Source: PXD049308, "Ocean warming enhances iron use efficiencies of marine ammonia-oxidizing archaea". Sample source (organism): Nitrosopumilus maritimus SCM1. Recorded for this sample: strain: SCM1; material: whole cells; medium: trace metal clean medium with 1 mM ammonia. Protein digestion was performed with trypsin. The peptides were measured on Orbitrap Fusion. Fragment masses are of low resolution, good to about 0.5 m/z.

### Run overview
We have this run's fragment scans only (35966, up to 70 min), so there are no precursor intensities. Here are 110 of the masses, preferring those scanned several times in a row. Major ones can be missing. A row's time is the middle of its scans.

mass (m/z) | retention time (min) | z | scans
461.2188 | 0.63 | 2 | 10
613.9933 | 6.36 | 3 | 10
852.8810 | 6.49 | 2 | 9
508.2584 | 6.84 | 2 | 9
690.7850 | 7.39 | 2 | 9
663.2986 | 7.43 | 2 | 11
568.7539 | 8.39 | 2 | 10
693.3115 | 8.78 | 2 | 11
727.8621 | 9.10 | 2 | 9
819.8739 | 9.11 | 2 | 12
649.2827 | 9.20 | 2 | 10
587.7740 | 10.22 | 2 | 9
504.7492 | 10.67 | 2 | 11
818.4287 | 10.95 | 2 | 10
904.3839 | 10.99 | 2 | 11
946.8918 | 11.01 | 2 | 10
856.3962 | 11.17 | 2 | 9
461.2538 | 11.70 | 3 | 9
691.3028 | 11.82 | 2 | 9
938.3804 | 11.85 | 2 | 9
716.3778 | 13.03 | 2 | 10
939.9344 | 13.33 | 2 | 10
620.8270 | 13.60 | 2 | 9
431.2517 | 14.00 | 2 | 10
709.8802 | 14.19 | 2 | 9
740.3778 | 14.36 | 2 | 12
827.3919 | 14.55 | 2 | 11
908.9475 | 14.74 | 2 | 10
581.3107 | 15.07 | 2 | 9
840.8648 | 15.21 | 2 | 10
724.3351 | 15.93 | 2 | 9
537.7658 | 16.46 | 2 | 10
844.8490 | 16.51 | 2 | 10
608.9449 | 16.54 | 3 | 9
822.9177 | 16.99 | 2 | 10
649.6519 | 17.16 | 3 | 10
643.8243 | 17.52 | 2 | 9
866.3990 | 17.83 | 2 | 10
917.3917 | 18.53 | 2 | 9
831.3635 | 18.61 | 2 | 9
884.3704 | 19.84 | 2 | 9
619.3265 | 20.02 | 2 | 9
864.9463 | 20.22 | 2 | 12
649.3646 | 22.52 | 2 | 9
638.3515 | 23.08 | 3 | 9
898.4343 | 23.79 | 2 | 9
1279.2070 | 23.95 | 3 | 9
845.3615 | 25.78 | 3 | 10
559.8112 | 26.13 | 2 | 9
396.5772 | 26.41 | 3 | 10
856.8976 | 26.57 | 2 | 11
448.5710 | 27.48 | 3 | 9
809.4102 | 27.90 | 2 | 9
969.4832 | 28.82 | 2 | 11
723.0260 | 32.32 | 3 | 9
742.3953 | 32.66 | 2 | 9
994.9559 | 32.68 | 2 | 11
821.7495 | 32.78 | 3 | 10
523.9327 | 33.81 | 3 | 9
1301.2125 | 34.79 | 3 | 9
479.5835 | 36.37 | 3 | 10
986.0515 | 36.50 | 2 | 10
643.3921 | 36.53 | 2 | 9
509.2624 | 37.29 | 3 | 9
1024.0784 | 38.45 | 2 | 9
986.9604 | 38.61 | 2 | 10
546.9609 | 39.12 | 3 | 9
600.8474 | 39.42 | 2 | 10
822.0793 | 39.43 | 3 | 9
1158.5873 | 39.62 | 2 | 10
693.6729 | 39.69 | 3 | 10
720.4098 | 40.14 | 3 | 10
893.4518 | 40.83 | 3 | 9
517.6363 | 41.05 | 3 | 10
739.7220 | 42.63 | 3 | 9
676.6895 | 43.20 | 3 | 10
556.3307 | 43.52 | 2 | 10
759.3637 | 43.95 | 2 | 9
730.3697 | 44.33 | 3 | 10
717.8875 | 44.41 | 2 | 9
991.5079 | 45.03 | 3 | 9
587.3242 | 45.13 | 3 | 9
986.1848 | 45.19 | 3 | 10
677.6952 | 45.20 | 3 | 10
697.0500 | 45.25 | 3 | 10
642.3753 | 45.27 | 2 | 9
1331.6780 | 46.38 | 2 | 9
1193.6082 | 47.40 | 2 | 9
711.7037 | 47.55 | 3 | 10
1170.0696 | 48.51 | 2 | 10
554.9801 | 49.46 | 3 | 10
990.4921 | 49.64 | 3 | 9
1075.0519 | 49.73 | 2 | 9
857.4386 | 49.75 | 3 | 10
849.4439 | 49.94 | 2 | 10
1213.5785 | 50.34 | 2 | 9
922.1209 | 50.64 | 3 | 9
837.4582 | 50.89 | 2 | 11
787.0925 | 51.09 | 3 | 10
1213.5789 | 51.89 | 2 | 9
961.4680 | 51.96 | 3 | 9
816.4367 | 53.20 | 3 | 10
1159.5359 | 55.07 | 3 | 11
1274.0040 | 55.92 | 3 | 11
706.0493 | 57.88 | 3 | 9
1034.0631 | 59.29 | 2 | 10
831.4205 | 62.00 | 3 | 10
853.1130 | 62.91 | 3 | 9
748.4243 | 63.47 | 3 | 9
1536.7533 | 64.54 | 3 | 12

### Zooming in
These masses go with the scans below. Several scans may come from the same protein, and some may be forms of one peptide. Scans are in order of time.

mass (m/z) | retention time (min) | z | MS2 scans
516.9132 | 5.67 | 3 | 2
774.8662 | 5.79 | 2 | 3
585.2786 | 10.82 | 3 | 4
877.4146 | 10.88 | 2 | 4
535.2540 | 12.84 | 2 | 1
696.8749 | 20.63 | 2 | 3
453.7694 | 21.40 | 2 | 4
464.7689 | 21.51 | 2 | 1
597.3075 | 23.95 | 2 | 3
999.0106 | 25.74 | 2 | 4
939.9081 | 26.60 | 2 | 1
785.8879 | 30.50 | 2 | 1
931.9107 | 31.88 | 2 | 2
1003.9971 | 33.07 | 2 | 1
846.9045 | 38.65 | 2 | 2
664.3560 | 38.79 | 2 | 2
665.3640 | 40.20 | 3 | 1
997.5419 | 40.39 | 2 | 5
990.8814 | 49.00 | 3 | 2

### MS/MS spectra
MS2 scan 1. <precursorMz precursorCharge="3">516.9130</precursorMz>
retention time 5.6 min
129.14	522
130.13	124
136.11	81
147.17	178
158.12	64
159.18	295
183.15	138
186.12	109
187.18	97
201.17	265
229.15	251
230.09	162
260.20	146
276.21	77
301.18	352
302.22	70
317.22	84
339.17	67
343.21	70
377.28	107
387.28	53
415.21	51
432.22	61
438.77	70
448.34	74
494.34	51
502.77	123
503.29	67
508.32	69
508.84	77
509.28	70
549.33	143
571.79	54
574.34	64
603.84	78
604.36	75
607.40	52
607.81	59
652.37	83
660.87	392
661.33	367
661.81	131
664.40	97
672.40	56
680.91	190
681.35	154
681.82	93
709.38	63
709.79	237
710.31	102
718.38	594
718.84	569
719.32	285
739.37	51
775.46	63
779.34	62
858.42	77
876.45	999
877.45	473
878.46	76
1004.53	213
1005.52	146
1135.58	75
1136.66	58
Peaks accounted for: y1 +K at 147.17, y2 +E at 276.21, y3 +T at 377.28, y4 +A at 448.34, y5 +T at 549.33, y6 +D at 664.40, y7 +D at 779.34, y8 +P at 876.45, y8++ at 438.77, y9 +K at 1004.53, y9++ at 502.77, y10 +M at 1135.58, y11++ +A at 603.84, y12++ +N at 660.87, y13++ +D at 718.38, b2 +ID at 229.15, b3 +N at 343.21, y1-H2O at 129.14, y8-H2O at 858.42, y13-H2O++ at 709.38, a2 at 201.17, y8 iso1 at 877.45, y9 iso1 at 1005.52, y10 iso1 at 1136.66
Candidate: IDNAMKPDDTATEK [0.99]
Source protein: Alkyl hydroperoxide reductase/ Thiol specific antioxidant/ Mal allergen (Nmar_1496, A9A4T8)

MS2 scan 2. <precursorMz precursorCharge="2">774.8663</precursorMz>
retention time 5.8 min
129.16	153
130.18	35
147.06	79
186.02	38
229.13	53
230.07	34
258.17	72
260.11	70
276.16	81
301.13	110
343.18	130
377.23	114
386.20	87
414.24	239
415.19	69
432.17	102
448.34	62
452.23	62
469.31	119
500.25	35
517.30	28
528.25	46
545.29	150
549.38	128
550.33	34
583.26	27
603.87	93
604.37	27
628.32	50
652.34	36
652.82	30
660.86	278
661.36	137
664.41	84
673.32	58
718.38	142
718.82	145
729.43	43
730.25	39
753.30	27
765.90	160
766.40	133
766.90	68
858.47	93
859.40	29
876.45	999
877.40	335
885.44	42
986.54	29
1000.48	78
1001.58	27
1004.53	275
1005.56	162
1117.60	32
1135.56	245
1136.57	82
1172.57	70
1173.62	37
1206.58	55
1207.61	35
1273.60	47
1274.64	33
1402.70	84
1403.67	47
The same neutral mass as scan 1, in a different charge state and at about the same time. The peaks in common include that scan's y5, y6, y8, y9, y10, y11++, y12++ and y13++.
Peaks accounted for: y1 +K at 147.06, y2 +E at 276.16, y3 +T at 377.23, y4 +A at 448.34, y5 +T at 549.38, y6 +D at 664.41, y8 +PD at 876.45, y9 +K at 1004.53, y10 +M at 1135.56, y11 +A at 1206.58, y11++ at 603.87, y12++ +N at 660.86, y13++ +D at 718.82, b2 +ID at 229.13, b3 +N at 343.18, b4 +A at 414.24, b5 +M at 545.29, b6 +K at 673.32, b8 +PD at 885.44, b9 +D at 1000.48, b11 +TA at 1172.57, b12 +T at 1273.60, b13 +E at 1402.70, y1-H2O at 129.16, y2-H2O at 258.17, y8-H2O at 858.47, y9-H2O at 986.54, y10-H2O at 1117.60, b5-NH3 at 528.25, a5 at 517.30, a4 or b7++ at 386.20, precursor-H2O++ at 765.90, b4 iso1 at 415.19, y5 iso1 at 550.33, y8 iso1 at 877.40, b9 iso1 at 1001.58, y9 iso1 at 1005.56, y10 iso1 at 1136.57, b11 iso1 at 1173.62, y11 iso1 at 1207.61, b12 iso1 at 1274.64, b13 iso1 at 1403.67
Candidate: IDNAMKPDDTATEK [0.99]
Source protein: Alkyl hydroperoxide reductase/ Thiol specific antioxidant/ Mal allergen (Nmar_1496, A9A4T8)

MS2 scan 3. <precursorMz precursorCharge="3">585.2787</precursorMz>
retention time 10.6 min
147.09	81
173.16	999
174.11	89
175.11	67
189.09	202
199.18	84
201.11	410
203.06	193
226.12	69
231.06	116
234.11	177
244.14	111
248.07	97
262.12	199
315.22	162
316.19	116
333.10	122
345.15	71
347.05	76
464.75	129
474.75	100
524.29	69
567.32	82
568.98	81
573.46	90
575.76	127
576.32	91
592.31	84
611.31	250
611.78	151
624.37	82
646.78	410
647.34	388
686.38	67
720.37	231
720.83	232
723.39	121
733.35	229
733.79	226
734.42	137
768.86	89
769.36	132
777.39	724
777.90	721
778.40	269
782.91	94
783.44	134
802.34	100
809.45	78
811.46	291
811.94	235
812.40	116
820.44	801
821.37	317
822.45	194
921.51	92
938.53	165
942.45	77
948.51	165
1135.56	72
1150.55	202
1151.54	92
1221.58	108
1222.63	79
Peaks accounted for: y5 at 592.31, y6 +M at 723.39, y7 +P at 820.44, y8 +K at 948.51, y8++ at 474.75, y10 +SD at 1150.55, y10++ at 575.76, y11 +A at 1221.58, y11++ at 611.31, y12++ +A at 646.78, y13++ +F at 720.83, y14++ +N at 777.39, b2 +TV at 201.11, b3 +N at 315.22, a2 at 173.16, y7 iso1 at 821.37, y10 iso1 at 1151.54, y11 iso1 at 1222.63
Candidate: TVNFAASDKPMSNSER [0.99]
Source protein: Phosphate ABC transporter, periplasmic phosphate-binding protein (Nmar_0479, A9A189)

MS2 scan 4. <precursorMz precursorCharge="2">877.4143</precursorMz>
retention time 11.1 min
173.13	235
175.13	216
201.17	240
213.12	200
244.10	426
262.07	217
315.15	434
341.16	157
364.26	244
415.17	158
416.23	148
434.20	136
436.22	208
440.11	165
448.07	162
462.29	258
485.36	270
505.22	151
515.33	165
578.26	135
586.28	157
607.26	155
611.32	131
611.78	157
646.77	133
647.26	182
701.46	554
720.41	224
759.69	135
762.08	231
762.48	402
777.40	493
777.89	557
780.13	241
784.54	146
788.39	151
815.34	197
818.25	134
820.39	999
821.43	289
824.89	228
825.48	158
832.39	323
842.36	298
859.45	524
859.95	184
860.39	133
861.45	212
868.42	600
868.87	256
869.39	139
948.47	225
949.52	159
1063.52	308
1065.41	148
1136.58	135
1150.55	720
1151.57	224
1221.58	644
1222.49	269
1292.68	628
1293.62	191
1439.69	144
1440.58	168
Same neutral mass as scan 3, in a different charge state. Shared peaks include scan 3's y7, y8, y10, y11, y11++, y12++, y13++ and y14++.
Peaks accounted for: y1 +R at 175.13, y4 +NSE at 505.22, y7 +PMS at 820.39, y8 +K at 948.47, y9 +D at 1063.52, y10 +S at 1150.55, y11 +A at 1221.58, y11++ at 611.32, y12 +A at 1292.68, y12++ at 646.77, y13 +F at 1439.69, y13++ at 720.41, y14++ +N at 777.40, b2 +TV at 201.17, b3 +N at 315.15, b4 +F at 462.29, b5-H2O at 515.33, b6-H2O at 586.28, b8-H2O at 788.39, a2 at 173.13, a4 at 434.20, precursor-H2O++ at 868.42, y7 iso1 at 821.43, y8 iso1 at 949.52, y10 iso1 at 1151.57, y11 iso1 at 1222.49, y12 iso1 at 1293.62
Candidate: TVNFAASDKPMSNSER [0.99]
Source protein: Phosphate ABC transporter, periplasmic phosphate-binding protein (Nmar_0479, A9A189)

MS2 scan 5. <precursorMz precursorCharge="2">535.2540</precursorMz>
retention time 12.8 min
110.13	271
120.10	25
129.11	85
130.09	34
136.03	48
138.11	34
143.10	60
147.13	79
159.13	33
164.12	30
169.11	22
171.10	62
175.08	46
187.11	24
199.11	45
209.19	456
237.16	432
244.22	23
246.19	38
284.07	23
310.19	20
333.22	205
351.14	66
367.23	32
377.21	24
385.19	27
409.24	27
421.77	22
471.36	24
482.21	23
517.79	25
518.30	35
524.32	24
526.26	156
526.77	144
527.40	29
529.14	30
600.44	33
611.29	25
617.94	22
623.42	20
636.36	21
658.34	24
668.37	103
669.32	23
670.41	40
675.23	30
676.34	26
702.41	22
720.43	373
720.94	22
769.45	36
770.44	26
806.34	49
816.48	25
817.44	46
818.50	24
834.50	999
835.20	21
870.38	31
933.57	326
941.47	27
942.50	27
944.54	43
Peaks accounted for: y1 +K at 147.13, y2 +V at 246.19, y3 +M at 377.21, y4 +F at 524.32, y5 +S at 611.29, y6 +G at 668.37, y7 +T at 769.45, y9 +GD at 941.47, y1-H2O at 129.11, b2-NH3 at 169.11, b3-NH3 at 284.07, b6-NH3 at 529.14, b7-H2O at 675.23, b8-H2O at 806.34, precursor-H2O++ at 526.26, imm F at 120.10, y6 iso1 at 669.32
Candidate: QGDTGSFMVK [0.90]
Source protein: ABC3 transporter permease protein domain-containing protein (Nmar_1714, A9A2T3)

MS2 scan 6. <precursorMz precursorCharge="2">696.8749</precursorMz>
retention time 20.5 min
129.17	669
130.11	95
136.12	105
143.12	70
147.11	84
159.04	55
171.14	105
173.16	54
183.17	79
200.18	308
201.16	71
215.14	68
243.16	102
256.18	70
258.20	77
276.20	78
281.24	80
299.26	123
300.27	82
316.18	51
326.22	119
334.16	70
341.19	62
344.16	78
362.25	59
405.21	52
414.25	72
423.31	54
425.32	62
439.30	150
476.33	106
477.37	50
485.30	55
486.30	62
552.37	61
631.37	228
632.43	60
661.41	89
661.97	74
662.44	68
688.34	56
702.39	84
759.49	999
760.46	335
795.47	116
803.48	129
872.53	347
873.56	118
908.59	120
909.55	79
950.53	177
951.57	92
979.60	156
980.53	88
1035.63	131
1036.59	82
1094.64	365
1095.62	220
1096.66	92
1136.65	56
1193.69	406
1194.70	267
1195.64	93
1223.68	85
Peaks accounted for: y1 +K at 147.11, y2 +E at 276.20, y3 +Y at 439.30, y4 +L at 552.37, y6 +NE at 795.47, y7 +L at 908.59, y8 +A at 979.60, y9 +D at 1094.64, y10 +V at 1193.69, y11++ +K at 661.41, b2 +AK at 200.18, b3 +V at 299.26, b4 +D at 414.25, b5 +A at 485.30, y1-H2O at 129.17, y2-H2O at 258.20, b2-NH3 at 183.17, b3-H2O at 281.24, imm Y at 136.12, y7 iso1 at 909.55, y8 iso1 at 980.53, y9 iso1 at 1095.62, y10 iso1 at 1194.70
Candidate: AKVDALNELYEK [0.99]
Source protein: Alkyl hydroperoxide reductase/ Thiol specific antioxidant/ Mal allergen (Nmar_1496, A9A4T8)

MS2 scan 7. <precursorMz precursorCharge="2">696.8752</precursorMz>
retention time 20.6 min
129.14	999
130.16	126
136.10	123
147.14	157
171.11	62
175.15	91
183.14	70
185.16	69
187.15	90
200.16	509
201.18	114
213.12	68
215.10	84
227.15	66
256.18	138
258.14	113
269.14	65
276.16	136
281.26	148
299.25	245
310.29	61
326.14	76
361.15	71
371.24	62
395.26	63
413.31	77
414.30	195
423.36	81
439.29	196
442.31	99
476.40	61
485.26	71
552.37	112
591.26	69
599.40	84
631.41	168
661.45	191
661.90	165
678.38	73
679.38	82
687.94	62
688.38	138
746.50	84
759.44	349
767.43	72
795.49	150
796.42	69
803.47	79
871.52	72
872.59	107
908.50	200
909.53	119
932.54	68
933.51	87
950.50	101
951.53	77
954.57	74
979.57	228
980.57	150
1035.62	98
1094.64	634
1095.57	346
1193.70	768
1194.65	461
The same precursor as scan 6 and at about the same time. Shared peaks include scan 6's y3, y4, y6, y7, y8, y9, y10 and y11++.
Peaks accounted for: y1 +K at 147.14, y2 +E at 276.16, y3 +Y at 439.29, y4 +L at 552.37, y6 +NE at 795.49, y7 +L at 908.50, y8 +A at 979.57, y9 +D at 1094.64, y10 +V at 1193.70, y11++ +K at 661.45, b2 +AK at 200.16, b3 +V at 299.25, b4 +D at 414.30, b5 +A at 485.26, b9 at 954.57, y1-H2O at 129.14, y2-H2O at 258.14, b2-NH3 at 183.14, b3-H2O at 281.26, precursor-H2O++ at 687.94, imm Y at 136.10, y6 iso1 at 796.42, y7 iso1 at 909.53, y8 iso1 at 980.57, y9 iso1 at 1095.57, y10 iso1 at 1194.65
Candidate: AKVDALNELYEK [0.99]
Source protein: Alkyl hydroperoxide reductase/ Thiol specific antioxidant/ Mal allergen (Nmar_1496, A9A4T8)

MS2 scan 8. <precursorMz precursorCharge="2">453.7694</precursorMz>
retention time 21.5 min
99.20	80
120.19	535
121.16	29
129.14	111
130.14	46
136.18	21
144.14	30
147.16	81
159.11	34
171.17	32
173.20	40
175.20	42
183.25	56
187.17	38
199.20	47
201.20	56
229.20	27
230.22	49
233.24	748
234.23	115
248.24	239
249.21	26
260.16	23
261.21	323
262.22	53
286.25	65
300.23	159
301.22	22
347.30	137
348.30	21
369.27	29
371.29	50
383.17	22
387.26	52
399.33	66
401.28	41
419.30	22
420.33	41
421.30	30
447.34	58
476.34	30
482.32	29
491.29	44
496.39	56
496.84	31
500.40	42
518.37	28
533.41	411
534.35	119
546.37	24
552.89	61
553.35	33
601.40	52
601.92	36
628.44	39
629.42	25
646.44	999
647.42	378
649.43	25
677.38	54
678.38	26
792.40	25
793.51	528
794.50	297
Peaks accounted for: y1 +K at 147.16, y2 +T at 248.24, y3 +V at 347.30, y4 +E at 476.34, y5 +G at 533.41, y6 +L at 646.44, y7 +F at 793.51, b2 +IF at 261.21, y1-H2O at 129.14, y6-H2O at 628.44, a2 at 233.24, imm F at 120.19, y5 iso1 at 534.35, y6 iso1 at 647.42, y7 iso1 at 794.50
Candidate: IFLGEVTK [0.99]
Source protein: Phosphate ABC transporter, periplasmic phosphate-binding protein (Nmar_0479, A9A189)

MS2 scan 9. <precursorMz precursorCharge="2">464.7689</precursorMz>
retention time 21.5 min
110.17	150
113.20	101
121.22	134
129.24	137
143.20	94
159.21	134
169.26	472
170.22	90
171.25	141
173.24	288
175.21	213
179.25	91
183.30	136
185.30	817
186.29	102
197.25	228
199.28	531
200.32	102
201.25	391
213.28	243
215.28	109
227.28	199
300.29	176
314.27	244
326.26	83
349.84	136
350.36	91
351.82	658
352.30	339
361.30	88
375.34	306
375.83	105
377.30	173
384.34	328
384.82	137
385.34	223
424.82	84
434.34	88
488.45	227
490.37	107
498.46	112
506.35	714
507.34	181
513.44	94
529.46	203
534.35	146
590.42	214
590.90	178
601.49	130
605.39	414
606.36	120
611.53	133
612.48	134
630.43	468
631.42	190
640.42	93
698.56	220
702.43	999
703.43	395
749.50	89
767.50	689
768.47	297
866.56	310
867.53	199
Peaks accounted for: y1 +R at 175.21, y3 +AM at 377.30, y4 +E at 506.35, y5 +V at 605.39, y6 +P at 702.43, y6++ at 351.82, b2 +LL at 227.28, b5-H2O at 534.35, a2 at 199.28, y4 iso1 at 507.34, y5 iso1 at 606.36, y6 iso1 at 703.43
Candidate: LLPVEAMR [0.99]
Source protein: ABC3 transporter permease protein domain-containing protein (Nmar_1714, A9A2T3)

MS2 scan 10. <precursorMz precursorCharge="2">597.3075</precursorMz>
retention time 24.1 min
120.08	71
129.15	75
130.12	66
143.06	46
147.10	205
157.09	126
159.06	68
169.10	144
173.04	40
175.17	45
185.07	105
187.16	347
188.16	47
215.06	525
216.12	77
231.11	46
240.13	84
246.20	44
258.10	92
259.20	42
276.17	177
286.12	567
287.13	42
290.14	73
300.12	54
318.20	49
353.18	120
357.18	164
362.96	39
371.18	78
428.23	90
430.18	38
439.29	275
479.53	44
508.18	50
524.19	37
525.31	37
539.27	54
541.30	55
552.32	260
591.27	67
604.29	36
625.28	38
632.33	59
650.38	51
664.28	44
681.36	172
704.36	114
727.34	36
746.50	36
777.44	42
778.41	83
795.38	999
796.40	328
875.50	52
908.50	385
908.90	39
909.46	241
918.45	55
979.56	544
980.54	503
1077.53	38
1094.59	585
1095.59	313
Against scan 6, the neutral mass is about 199.13 Da lighter. The peaks in common include scan 6's y1, y2, y3, y4, y6, y7, y8 and y9. Shifted by that mass: that scan's b4 to 215.06 (b2 here), b5 to 286.12 (b3 here).
Peaks accounted for: y1 +K at 147.10, y2 +E at 276.17, y3 +Y at 439.29, y4 +L at 552.32, y5 +E at 681.36, y6 +N at 795.38, y7 +L at 908.50, y8 +A at 979.56, y9 +D at 1094.59, b2 +VD at 215.06, b3 +A at 286.12, b8 at 918.45, y1-H2O at 129.15, y5-NH3 at 664.28, y6-H2O at 777.44, y6-NH3 at 778.41, y9-NH3 at 1077.53, b6-NH3 at 625.28, a2 at 187.16, a4 at 371.18, a3 or y2-H2O at 258.10, y6 iso1 at 796.40, y9 iso1 at 1095.59
Candidate: VDALNELYEK [0.99]
Source protein: Alkyl hydroperoxide reductase/ Thiol specific antioxidant/ Mal allergen (Nmar_1496, A9A4T8)

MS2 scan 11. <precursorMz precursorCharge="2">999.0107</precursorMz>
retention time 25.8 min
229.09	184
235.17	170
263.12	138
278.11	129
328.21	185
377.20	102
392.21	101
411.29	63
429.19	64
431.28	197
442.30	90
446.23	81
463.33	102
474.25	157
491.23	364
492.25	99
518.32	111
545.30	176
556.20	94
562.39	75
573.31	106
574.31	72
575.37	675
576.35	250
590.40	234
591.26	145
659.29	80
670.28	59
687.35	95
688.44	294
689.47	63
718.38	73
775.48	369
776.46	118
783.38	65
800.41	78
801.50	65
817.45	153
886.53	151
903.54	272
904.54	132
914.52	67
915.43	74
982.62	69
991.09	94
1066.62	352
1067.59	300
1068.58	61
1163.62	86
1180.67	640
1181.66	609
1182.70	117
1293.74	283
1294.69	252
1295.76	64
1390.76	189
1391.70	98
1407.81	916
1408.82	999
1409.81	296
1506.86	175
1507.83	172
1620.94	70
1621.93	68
Peaks accounted for: y5 at 431.28, y6 +S at 518.32, y7 +G at 575.37, y8 +I at 688.44, y9 +S at 775.48, y11 +YQ at 1066.62, y12 +N at 1180.67, y13 +L at 1293.74, y14 +N at 1407.81, y15 +V at 1506.86, y16 +N at 1620.94, b2 +VY at 263.12, b3 +N at 377.20, b4 +N at 491.23, b5 +V at 590.40, b7 +NL at 817.45, y10-NH3 at 886.53, y12-NH3 at 1163.62, y14-NH3 at 1390.76, b4-NH3 at 474.25, b5-NH3 at 573.31, b6-NH3 at 687.35, b7-NH3 at 800.41, b8-NH3 at 914.52, a2 at 235.17, a4 at 463.33, a5 at 562.39, y10 or a8 at 903.54, b4 iso1 at 492.25, y7 iso1 at 576.35, y8 iso1 at 689.47, y9 iso1 at 776.46, y11 iso1 at 1067.59, y13 iso1 at 1294.69, y14-NH3 iso1 at 1391.70, y14 iso1 at 1408.82, y15 iso1 at 1507.83, y16 iso1 at 1621.93
Candidate: VYNNVNLNYQSIGSGGGIK [0.99]
Source protein: Phosphate ABC transporter, periplasmic phosphate-binding protein (Nmar_0479, A9A189)

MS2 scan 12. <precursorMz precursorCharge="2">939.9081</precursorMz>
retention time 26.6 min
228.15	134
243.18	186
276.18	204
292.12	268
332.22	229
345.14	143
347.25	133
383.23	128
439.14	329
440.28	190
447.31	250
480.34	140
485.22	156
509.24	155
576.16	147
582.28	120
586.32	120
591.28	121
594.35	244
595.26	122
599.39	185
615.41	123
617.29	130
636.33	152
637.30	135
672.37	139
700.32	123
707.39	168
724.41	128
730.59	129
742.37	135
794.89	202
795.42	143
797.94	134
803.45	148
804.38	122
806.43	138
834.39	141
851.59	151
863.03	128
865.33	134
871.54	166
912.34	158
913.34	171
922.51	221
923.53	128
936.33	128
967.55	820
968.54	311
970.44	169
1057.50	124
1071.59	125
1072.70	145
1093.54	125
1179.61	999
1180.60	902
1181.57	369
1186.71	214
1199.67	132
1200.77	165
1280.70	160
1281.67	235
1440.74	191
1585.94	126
Peaks accounted for: y3 +GQK at 332.22, y4 +D at 447.31, y5 +F at 594.35, y6 +L at 707.39, y8 +PY at 967.55, y10 +PD at 1179.61, y11 +T at 1280.70, y12 +C[+57.0215] at 1440.74, b3 +YGA at 292.12, b4 +M[+15.9949] at 439.14, b5 +C[+57.0215] at 599.39, b6 +T at 700.32, b8 +PD at 912.34, a6 at 672.37, y5 iso1 at 595.26, y8 iso1 at 968.54, y10 iso1 at 1180.60
Candidate: YGAM[+15.9949]C[+57.0215]TPDPYLFDGQK [0.99]
Source protein: Alkyl hydroperoxide reductase/ Thiol specific antioxidant/ Mal allergen (Nmar_1496, A9A4T8)

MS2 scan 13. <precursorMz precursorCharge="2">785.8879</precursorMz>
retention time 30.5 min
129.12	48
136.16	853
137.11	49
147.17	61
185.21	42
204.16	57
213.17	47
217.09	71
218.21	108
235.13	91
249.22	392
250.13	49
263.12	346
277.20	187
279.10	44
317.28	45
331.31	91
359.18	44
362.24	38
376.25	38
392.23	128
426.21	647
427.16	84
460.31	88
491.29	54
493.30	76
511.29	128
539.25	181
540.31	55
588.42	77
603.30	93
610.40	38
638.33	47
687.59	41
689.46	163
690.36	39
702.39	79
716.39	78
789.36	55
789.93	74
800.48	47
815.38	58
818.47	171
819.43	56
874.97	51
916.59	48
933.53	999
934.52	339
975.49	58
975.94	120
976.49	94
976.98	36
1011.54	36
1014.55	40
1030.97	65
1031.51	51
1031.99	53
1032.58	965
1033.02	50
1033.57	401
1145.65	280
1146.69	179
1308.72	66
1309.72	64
Peaks accounted for: y1 +K at 147.17, y2 +A at 218.21, y3 +I at 331.31, y4 +E at 460.31, y5 +Q at 588.42, y6 +T at 689.46, y7 +E at 818.47, y8 +D at 933.53, y9 +V at 1032.58, y10 +L at 1145.65, y11 +Y at 1308.72, b2 +FD at 263.12, b3 +Y at 426.21, b4 +L at 539.25, b5 +V at 638.33, y1-H2O at 129.12, y7-H2O at 800.48, y9-H2O at 1014.55, a2 at 235.13, a4 at 511.29, a5 at 610.40, imm Y at 136.16, b3 iso1 at 427.16, b4 iso1 at 540.31, y6 iso1 at 690.36, y7 iso1 at 819.43, y8 iso1 at 934.52, y10 iso1 at 1146.69, y11 iso1 at 1309.72
Candidate: FDYLVDETQEIAK [0.99]
Source protein: Alkyl hydroperoxide reductase/ Thiol specific antioxidant/ Mal allergen (Nmar_1496, A9A4T8)

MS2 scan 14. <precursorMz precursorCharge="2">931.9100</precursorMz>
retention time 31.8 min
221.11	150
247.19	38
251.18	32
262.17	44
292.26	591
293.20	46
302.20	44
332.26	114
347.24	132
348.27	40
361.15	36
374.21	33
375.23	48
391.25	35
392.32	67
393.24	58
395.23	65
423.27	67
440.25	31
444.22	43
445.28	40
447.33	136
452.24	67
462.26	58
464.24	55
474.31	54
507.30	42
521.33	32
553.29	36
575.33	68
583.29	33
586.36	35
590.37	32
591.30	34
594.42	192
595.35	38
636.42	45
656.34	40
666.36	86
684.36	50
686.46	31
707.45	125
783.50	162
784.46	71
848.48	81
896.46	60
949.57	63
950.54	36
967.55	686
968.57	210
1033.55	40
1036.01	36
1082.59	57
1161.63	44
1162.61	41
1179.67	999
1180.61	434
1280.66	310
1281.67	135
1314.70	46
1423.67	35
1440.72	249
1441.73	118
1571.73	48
Relative to scan 12, this peptide measures about 16.00 Da lighter. Recurring here: scan 12's y3, y4, y5, y6, y8, y10, y11 and y12. Shifted by that mass: that scan's b4 to 423.27, b5 to 583.29, b6 to 684.36, b8 to 896.46.
Peaks accounted for: y3 +GQK at 332.26, y4 +D at 447.33, y5 +F at 594.42, y6 +L at 707.45, y8 +PY at 967.55, y9 +D at 1082.59, y10 +P at 1179.67, y10++ at 590.37, y11 +T at 1280.66, y12 +C[+57.0215] at 1440.72, y13 +M at 1571.73, b2 +YG at 221.11, b3 +A at 292.26, b4 +M at 423.27, b5 +C[+57.0215] at 583.29, b6 +T at 684.36, b8 +PD at 896.46, y8-H2O at 949.57, y10-H2O at 1161.63, y12-NH3 at 1423.67, b6-H2O at 666.36, a4 at 395.23, a6 at 656.34, y5 iso1 at 595.35, y8 iso1 at 968.57, y10 iso1 at 1180.61, y11 iso1 at 1281.67, y12 iso1 at 1441.73
Candidate: YGAMC[+57.0215]TPDPYLFDGQK [0.99]
Source protein: Alkyl hydroperoxide reductase/ Thiol specific antioxidant/ Mal allergen (Nmar_1496, A9A4T8)

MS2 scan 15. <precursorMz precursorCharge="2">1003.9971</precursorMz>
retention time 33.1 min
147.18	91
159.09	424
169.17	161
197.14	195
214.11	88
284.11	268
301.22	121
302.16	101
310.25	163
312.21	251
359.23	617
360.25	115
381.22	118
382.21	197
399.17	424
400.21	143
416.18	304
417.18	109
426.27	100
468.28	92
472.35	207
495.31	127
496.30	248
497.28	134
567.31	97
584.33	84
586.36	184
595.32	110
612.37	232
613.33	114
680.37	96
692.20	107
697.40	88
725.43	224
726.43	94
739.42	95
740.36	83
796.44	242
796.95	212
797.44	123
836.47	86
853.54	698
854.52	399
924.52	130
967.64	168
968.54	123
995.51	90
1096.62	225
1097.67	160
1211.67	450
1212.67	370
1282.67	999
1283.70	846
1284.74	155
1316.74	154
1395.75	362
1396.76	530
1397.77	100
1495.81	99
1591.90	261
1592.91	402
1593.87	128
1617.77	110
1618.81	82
Peaks accounted for: y1 +K at 147.18, y3 +PD at 359.23, y4 +L at 472.35, y5 +N at 586.36, y8 +PGL at 853.54, y9 +N at 967.64, y10 +E at 1096.62, y11 +D at 1211.67, y12 +A at 1282.67, y13 +I at 1395.75, y15 +PV at 1591.90, b2 +WN at 301.22, b3 +D at 416.18, b5 +PV at 612.37, b6 +I at 725.43, b7 +A at 796.44, y7-NH3 at 739.42, y8-NH3 at 836.47, b2-NH3 at 284.11, b3-NH3 at 399.17, b4-H2O at 495.31, b4-NH3 at 496.30, b5-NH3 at 595.32, a5 at 584.33, a6 at 697.40, y3 iso1 at 360.25, b3-NH3 iso1 at 400.21, b3 iso1 at 417.18, b5 iso1 at 613.33, b6 iso1 at 726.43, y8 iso1 at 854.52, y9 iso1 at 968.54, y10 iso1 at 1097.67, y11 iso1 at 1212.67, y12 iso1 at 1283.70
Candidate: WNDPVIADENPGLNLPDK [0.99]
Source protein: Phosphate ABC transporter, periplasmic phosphate-binding protein (Nmar_0479, A9A189)

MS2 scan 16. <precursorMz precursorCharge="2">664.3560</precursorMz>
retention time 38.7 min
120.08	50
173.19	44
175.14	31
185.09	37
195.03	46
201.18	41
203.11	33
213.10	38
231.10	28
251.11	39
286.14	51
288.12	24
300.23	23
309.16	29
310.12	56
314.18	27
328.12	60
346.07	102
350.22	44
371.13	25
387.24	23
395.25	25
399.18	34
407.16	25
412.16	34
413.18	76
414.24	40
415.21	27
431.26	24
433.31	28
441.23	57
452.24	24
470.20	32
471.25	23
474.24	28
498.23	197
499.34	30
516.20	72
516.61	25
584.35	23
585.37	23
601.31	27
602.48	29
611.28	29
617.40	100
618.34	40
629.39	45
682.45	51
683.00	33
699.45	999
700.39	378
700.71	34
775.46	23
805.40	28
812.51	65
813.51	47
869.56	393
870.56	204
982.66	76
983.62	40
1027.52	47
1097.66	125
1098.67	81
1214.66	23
Peaks accounted for: y1 +R at 175.14, y2 +I at 288.12, y3 +W at 474.24, y4 +Q at 602.48, y5 +P at 699.45, y5++ at 350.22, y6 +I at 812.51, y7 +G at 869.56, y8 +L at 982.66, y9 +D at 1097.66, b2 +ET at 231.10, b3 +D at 346.07, b5 +LG at 516.20, b6 +I at 629.39, y4-H2O at 584.35, y4-NH3 at 585.37, y5-NH3 at 682.45, b2-H2O at 213.10, b3-H2O at 328.12, b4-H2O at 441.23, b5-H2O at 498.23, b6-H2O at 611.28, a2 at 203.11, a4 at 431.26, b5-H2O iso1 at 499.34, y5 iso1 at 700.39, y7 iso1 at 870.56, y8 iso1 at 983.62, y9 iso1 at 1098.67
Candidate: ETDLGIPQWIR [0.99]
Source protein: Phosphate ABC transporter, periplasmic phosphate-binding protein (Nmar_0479, A9A189)

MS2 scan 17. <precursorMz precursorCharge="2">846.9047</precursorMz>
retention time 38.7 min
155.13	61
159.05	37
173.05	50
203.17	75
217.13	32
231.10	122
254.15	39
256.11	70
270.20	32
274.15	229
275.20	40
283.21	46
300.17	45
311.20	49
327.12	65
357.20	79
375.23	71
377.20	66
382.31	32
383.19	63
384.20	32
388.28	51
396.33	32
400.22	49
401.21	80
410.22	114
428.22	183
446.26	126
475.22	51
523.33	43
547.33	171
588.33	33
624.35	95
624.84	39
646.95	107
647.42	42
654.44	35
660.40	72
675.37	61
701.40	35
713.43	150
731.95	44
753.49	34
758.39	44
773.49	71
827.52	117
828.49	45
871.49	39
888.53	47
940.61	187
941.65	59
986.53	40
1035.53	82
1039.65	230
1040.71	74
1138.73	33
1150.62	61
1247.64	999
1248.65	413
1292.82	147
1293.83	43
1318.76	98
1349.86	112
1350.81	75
Peaks accounted for: y3 +DDK at 377.20, y5 +GI at 547.33, y6 +L at 660.40, y7 +L at 773.49, y8 +D at 888.53, y9 +F at 1035.53, y10 +D at 1150.62, y11 +P at 1247.64, y11++ at 624.35, y12 +A at 1318.76, b2 +TG at 159.05, b3 +D at 274.15, b4 +T at 375.23, b5 +A at 446.26, y8-NH3 at 871.49, b3-H2O at 256.11, b4-H2O at 357.20, b5-H2O at 428.22, y11 iso1 at 1248.65
Candidate: TGDTAPDFDLLGIDDK [0.99]
Source protein: Alkyl hydroperoxide reductase/ Thiol specific antioxidant/ Mal allergen (Nmar_1496, A9A4T8)

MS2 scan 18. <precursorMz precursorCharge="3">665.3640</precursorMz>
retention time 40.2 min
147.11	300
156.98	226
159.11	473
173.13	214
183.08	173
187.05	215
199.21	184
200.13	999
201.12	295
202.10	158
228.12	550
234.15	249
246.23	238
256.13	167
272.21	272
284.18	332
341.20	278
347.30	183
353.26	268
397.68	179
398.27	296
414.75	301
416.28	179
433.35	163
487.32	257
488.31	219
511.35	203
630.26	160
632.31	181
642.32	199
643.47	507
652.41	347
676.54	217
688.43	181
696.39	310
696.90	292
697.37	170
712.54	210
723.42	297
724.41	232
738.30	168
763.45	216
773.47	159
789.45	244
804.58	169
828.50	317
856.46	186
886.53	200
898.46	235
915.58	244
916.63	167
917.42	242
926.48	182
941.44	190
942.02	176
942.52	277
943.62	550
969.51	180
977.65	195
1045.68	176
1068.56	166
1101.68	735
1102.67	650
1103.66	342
Peaks accounted for: y1 +K at 147.11, y2 +V at 246.23, y4 +GI at 416.28, y5 +A at 487.32, y7 +GV at 643.47, y9 +NE at 886.53, y10 +G at 943.62, y18++ at 856.46, b2 +SV at 187.05, b3 +P at 284.18, b14++ at 676.54, y2-H2O at 228.12, y4-H2O at 398.27, y10-NH3 at 926.48, y12-NH3 at 1068.56, b20-H2O++ at 915.58, a3 at 256.13, imm W at 159.11
Candidate: SVPWPTGLAAAGNEGVAGIVK [0.90]
Source protein: Phosphate ABC transporter, periplasmic phosphate-binding protein (Nmar_0479, A9A189)

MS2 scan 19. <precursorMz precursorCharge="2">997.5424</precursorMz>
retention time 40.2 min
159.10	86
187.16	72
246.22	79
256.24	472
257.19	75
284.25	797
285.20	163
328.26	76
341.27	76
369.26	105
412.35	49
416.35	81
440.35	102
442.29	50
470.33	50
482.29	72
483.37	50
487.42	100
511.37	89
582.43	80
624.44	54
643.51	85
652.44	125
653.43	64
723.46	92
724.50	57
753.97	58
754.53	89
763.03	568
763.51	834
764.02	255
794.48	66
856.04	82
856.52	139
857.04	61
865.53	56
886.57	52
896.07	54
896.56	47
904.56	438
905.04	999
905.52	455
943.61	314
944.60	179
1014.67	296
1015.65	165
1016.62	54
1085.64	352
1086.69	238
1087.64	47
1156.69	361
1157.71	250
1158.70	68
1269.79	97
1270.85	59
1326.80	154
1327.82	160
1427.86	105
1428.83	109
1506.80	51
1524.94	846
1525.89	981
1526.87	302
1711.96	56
The same neutral mass as scan 18, in a different charge state and at about the same time. Recurring here: scan 18's b3, y2, y4, y5, y7, y9, y10 and y18++.
Peaks accounted for: y2 +VK at 246.22, y4 +GI at 416.35, y5 +A at 487.42, y7 +GV at 643.51, y9 +NE at 886.57, y10 +G at 943.61, y11 +A at 1014.67, y12 +A at 1085.64, y13 +A at 1156.69, y14 +L at 1269.79, y15 +G at 1326.80, y16 +T at 1427.86, y17 +P at 1524.94, y17++ at 763.03, y18++ +W at 856.04, y19++ +P at 904.56, b2 +SV at 187.16, b3 +P at 284.25, y3-H2O at 341.27, y8-H2O at 754.53, y17-H2O at 1506.80, y17-H2O++ at 753.97, a3 at 256.24, a4 at 442.29, y10 iso1 at 944.60, y11 iso1 at 1015.65, y12 iso1 at 1086.69, y13 iso1 at 1157.71, y14 iso1 at 1270.85, y15 iso1 at 1327.82, y16 iso1 at 1428.83, y17 iso1 at 1525.89
Candidate: SVPWPTGLAAAGNEGVAGIVK [0.99]
Source protein: Phosphate ABC transporter, periplasmic phosphate-binding protein (Nmar_0479, A9A189)

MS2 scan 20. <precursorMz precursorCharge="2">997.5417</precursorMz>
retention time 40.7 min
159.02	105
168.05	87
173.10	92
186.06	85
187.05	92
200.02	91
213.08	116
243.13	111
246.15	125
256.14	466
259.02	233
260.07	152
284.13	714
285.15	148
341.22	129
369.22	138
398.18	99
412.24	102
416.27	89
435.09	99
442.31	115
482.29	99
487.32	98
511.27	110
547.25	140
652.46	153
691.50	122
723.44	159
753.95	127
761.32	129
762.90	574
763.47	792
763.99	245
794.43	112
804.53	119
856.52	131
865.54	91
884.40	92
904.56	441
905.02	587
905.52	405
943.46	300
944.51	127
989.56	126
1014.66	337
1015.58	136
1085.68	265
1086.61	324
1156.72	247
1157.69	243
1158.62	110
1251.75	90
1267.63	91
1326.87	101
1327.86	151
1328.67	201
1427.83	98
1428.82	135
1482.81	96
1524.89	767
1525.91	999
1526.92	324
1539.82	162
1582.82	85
The same neutral mass as scan 18, in a different charge state. Recurring here: scan 18's b2, b3, y2, y4, y5 and y10.
Peaks accounted for: y2 +VK at 246.15, y4 +GI at 416.27, y5 +A at 487.32, y10 at 943.46, y11 +A at 1014.66, y12 +A at 1085.68, y13 +A at 1156.72, y15 +GL at 1326.87, y16 +T at 1427.83, y17 +P at 1524.89, y17++ at 762.90, y19++ +PW at 904.56, b2 +SV at 187.05, b3 +P at 284.13, y3-H2O at 341.22, y14-H2O at 1251.75, a3 at 256.14, a4 at 442.31, y10 iso1 at 944.51, y11 iso1 at 1015.58
Candidate: SVPWPTGLAAAGNEGVAGIVK [0.99]
Source protein: Phosphate ABC transporter, periplasmic phosphate-binding protein (Nmar_0479, A9A189)

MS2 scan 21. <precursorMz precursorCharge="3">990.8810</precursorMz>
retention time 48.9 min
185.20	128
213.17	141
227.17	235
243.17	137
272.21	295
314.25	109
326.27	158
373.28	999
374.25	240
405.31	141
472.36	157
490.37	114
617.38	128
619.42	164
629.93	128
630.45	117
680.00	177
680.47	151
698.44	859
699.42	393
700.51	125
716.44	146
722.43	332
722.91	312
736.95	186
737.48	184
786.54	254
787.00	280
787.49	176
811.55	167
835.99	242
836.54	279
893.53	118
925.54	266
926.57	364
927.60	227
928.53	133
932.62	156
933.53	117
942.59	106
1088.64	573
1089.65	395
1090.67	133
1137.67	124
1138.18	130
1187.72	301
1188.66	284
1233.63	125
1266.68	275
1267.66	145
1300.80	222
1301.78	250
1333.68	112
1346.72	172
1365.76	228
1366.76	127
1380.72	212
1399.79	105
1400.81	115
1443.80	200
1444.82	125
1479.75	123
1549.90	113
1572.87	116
Peaks accounted for: y3 +PEK at 373.28, y4 +V at 472.36, y6 +PE at 698.44, y7 +I at 811.55, y8 +N at 925.54, y9 +Y at 1088.64, y10 +V at 1187.72, y11 +L at 1300.80, y12 +V at 1399.79, b2 +EL at 243.17, b3 +A at 314.25, b9 at 932.62, b13++ at 680.00, b15++ +GG at 736.95, b16++ +V at 786.54, b17++ +V at 835.99, y3 iso1 at 374.25, y6 iso1 at 699.42, b9 iso1 at 933.53, y9 iso1 at 1089.65, y10 iso1 at 1188.66, y12 iso1 at 1400.81
Candidate: ELAPGTLHIPESIGGVVLVYNIPEVPEK [0.99]
Source protein: Phosphate ABC transporter, periplasmic phosphate-binding protein (Nmar_0479, A9A189)

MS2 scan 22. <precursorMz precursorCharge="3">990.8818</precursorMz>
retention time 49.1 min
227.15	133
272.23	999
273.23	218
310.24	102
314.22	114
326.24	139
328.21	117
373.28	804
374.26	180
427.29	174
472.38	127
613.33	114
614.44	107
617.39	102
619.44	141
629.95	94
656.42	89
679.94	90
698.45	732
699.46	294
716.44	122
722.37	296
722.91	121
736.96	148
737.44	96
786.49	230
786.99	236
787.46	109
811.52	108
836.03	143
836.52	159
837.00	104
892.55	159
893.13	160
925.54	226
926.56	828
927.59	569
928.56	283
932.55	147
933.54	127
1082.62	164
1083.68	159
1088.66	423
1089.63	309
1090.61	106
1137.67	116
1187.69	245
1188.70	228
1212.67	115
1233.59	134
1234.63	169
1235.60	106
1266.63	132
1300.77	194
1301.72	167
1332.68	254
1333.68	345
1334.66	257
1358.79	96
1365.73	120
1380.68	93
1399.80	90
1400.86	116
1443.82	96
Same precursor as scan 21 and at about the same time. Shared peaks include that scan's y4, y6, y7, y8, y9, y10, y11 and y12.
Peaks accounted for: y3 +PEK at 373.28, y4 +V at 472.38, y6 +PE at 698.45, y7 +I at 811.52, y8 +N at 925.54, y9 +Y at 1088.66, y10 +V at 1187.69, y11 +L at 1300.77, y12 +V at 1399.80, b3 +ELA at 314.22, b9 at 932.55, b13 at 1358.79, b13++ at 679.94, b15++ +GG at 736.96, b16++ +V at 786.49, b17++ +V at 836.03, b18++ +L at 892.55, y3 iso1 at 374.26, y6 iso1 at 699.46, y9 iso1 at 1089.63, y10 iso1 at 1188.70, y11 iso1 at 1301.72
Candidate: ELAPGTLHIPESIGGVVLVYNIPEVPEK [0.90]
Source protein: Phosphate ABC transporter, periplasmic phosphate-binding protein (Nmar_0479, A9A189)

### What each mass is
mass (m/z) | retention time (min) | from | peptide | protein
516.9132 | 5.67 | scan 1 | IDNAMKPDDTATEK | Alkyl hydroperoxide reductase/ Thiol specific antioxidant/ Mal allergen (A9A4T8)
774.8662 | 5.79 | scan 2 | IDNAMKPDDTATEK | Alkyl hydroperoxide reductase/ Thiol specific antioxidant/ Mal allergen (A9A4T8)
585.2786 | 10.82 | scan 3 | TVNFAASDKPMSNSER | Phosphate ABC transporter, periplasmic phosphate-binding protein (A9A189)
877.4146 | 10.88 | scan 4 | TVNFAASDKPMSNSER | Phosphate ABC transporter, periplasmic phosphate-binding protein (A9A189)
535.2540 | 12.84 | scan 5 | QGDTGSFMVK | ABC3 transporter permease protein domain-containing protein (A9A2T3)
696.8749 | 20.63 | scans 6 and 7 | AKVDALNELYEK | Alkyl hydroperoxide reductase/ Thiol specific antioxidant/ Mal allergen (A9A4T8)
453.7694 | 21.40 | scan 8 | IFLGEVTK | Phosphate ABC transporter, periplasmic phosphate-binding protein (A9A189)
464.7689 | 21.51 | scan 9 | LLPVEAMR | ABC3 transporter permease protein domain-containing protein (A9A2T3)
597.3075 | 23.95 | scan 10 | VDALNELYEK | Alkyl hydroperoxide reductase/ Thiol specific antioxidant/ Mal allergen (A9A4T8)
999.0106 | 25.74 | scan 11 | VYNNVNLNYQSIGSGGGIK | Phosphate ABC transporter, periplasmic phosphate-binding protein (A9A189)
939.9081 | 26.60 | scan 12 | YGAM[+15.9949]C[+57.0215]TPDPYLFDGQK | Alkyl hydroperoxide reductase/ Thiol specific antioxidant/ Mal allergen (A9A4T8)
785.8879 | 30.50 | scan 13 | FDYLVDETQEIAK | Alkyl hydroperoxide reductase/ Thiol specific antioxidant/ Mal allergen (A9A4T8)
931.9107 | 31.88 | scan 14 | YGAMC[+57.0215]TPDPYLFDGQK | Alkyl hydroperoxide reductase/ Thiol specific antioxidant/ Mal allergen (A9A4T8)
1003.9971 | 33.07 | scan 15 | WNDPVIADENPGLNLPDK | Phosphate ABC transporter, periplasmic phosphate-binding protein (A9A189)
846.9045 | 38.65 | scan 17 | TGDTAPDFDLLGIDDK | Alkyl hydroperoxide reductase/ Thiol specific antioxidant/ Mal allergen (A9A4T8)
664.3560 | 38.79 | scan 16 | ETDLGIPQWIR | Phosphate ABC transporter, periplasmic phosphate-binding protein (A9A189)
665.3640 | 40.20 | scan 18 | SVPWPTGLAAAGNEGVAGIVK | Phosphate ABC transporter, periplasmic phosphate-binding protein (A9A189)
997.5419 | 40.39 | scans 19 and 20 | SVPWPTGLAAAGNEGVAGIVK | Phosphate ABC transporter, periplasmic phosphate-binding protein (A9A189)
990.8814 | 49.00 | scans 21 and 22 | ELAPGTLHIPESIGGVVLVYNIPEVPEK | Phosphate ABC transporter, periplasmic phosphate-binding protein (A9A189)

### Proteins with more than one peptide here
- Scans 1, 2, 6, 7, 10, 12, 13, 14 and 17: 6 peptides of Alkyl hydroperoxide reductase/ Thiol specific antioxidant/ Mal allergen (Nmar_1496, A9A4T8). These scans cover residues 12-27, 54-65, 102-114, 116-131 and 139-152 of its 184 residues.
- Scans 3, 4, 8, 11, 15, 16, 18, 19, 20, 21 and 22: 7 peptides of Phosphate ABC transporter, periplasmic phosphate-binding protein (Nmar_0479, A9A189). These scans cover residues 62-80, 86-129, 141-166, 203-223 and 376-386 of its 417 residues.
- Scans 5 and 9: 2 peptides of ABC3 transporter permease protein domain-containing protein (Nmar_1714, A9A2T3). These scans cover residues 211-220 and 386-393 of its 395 residues.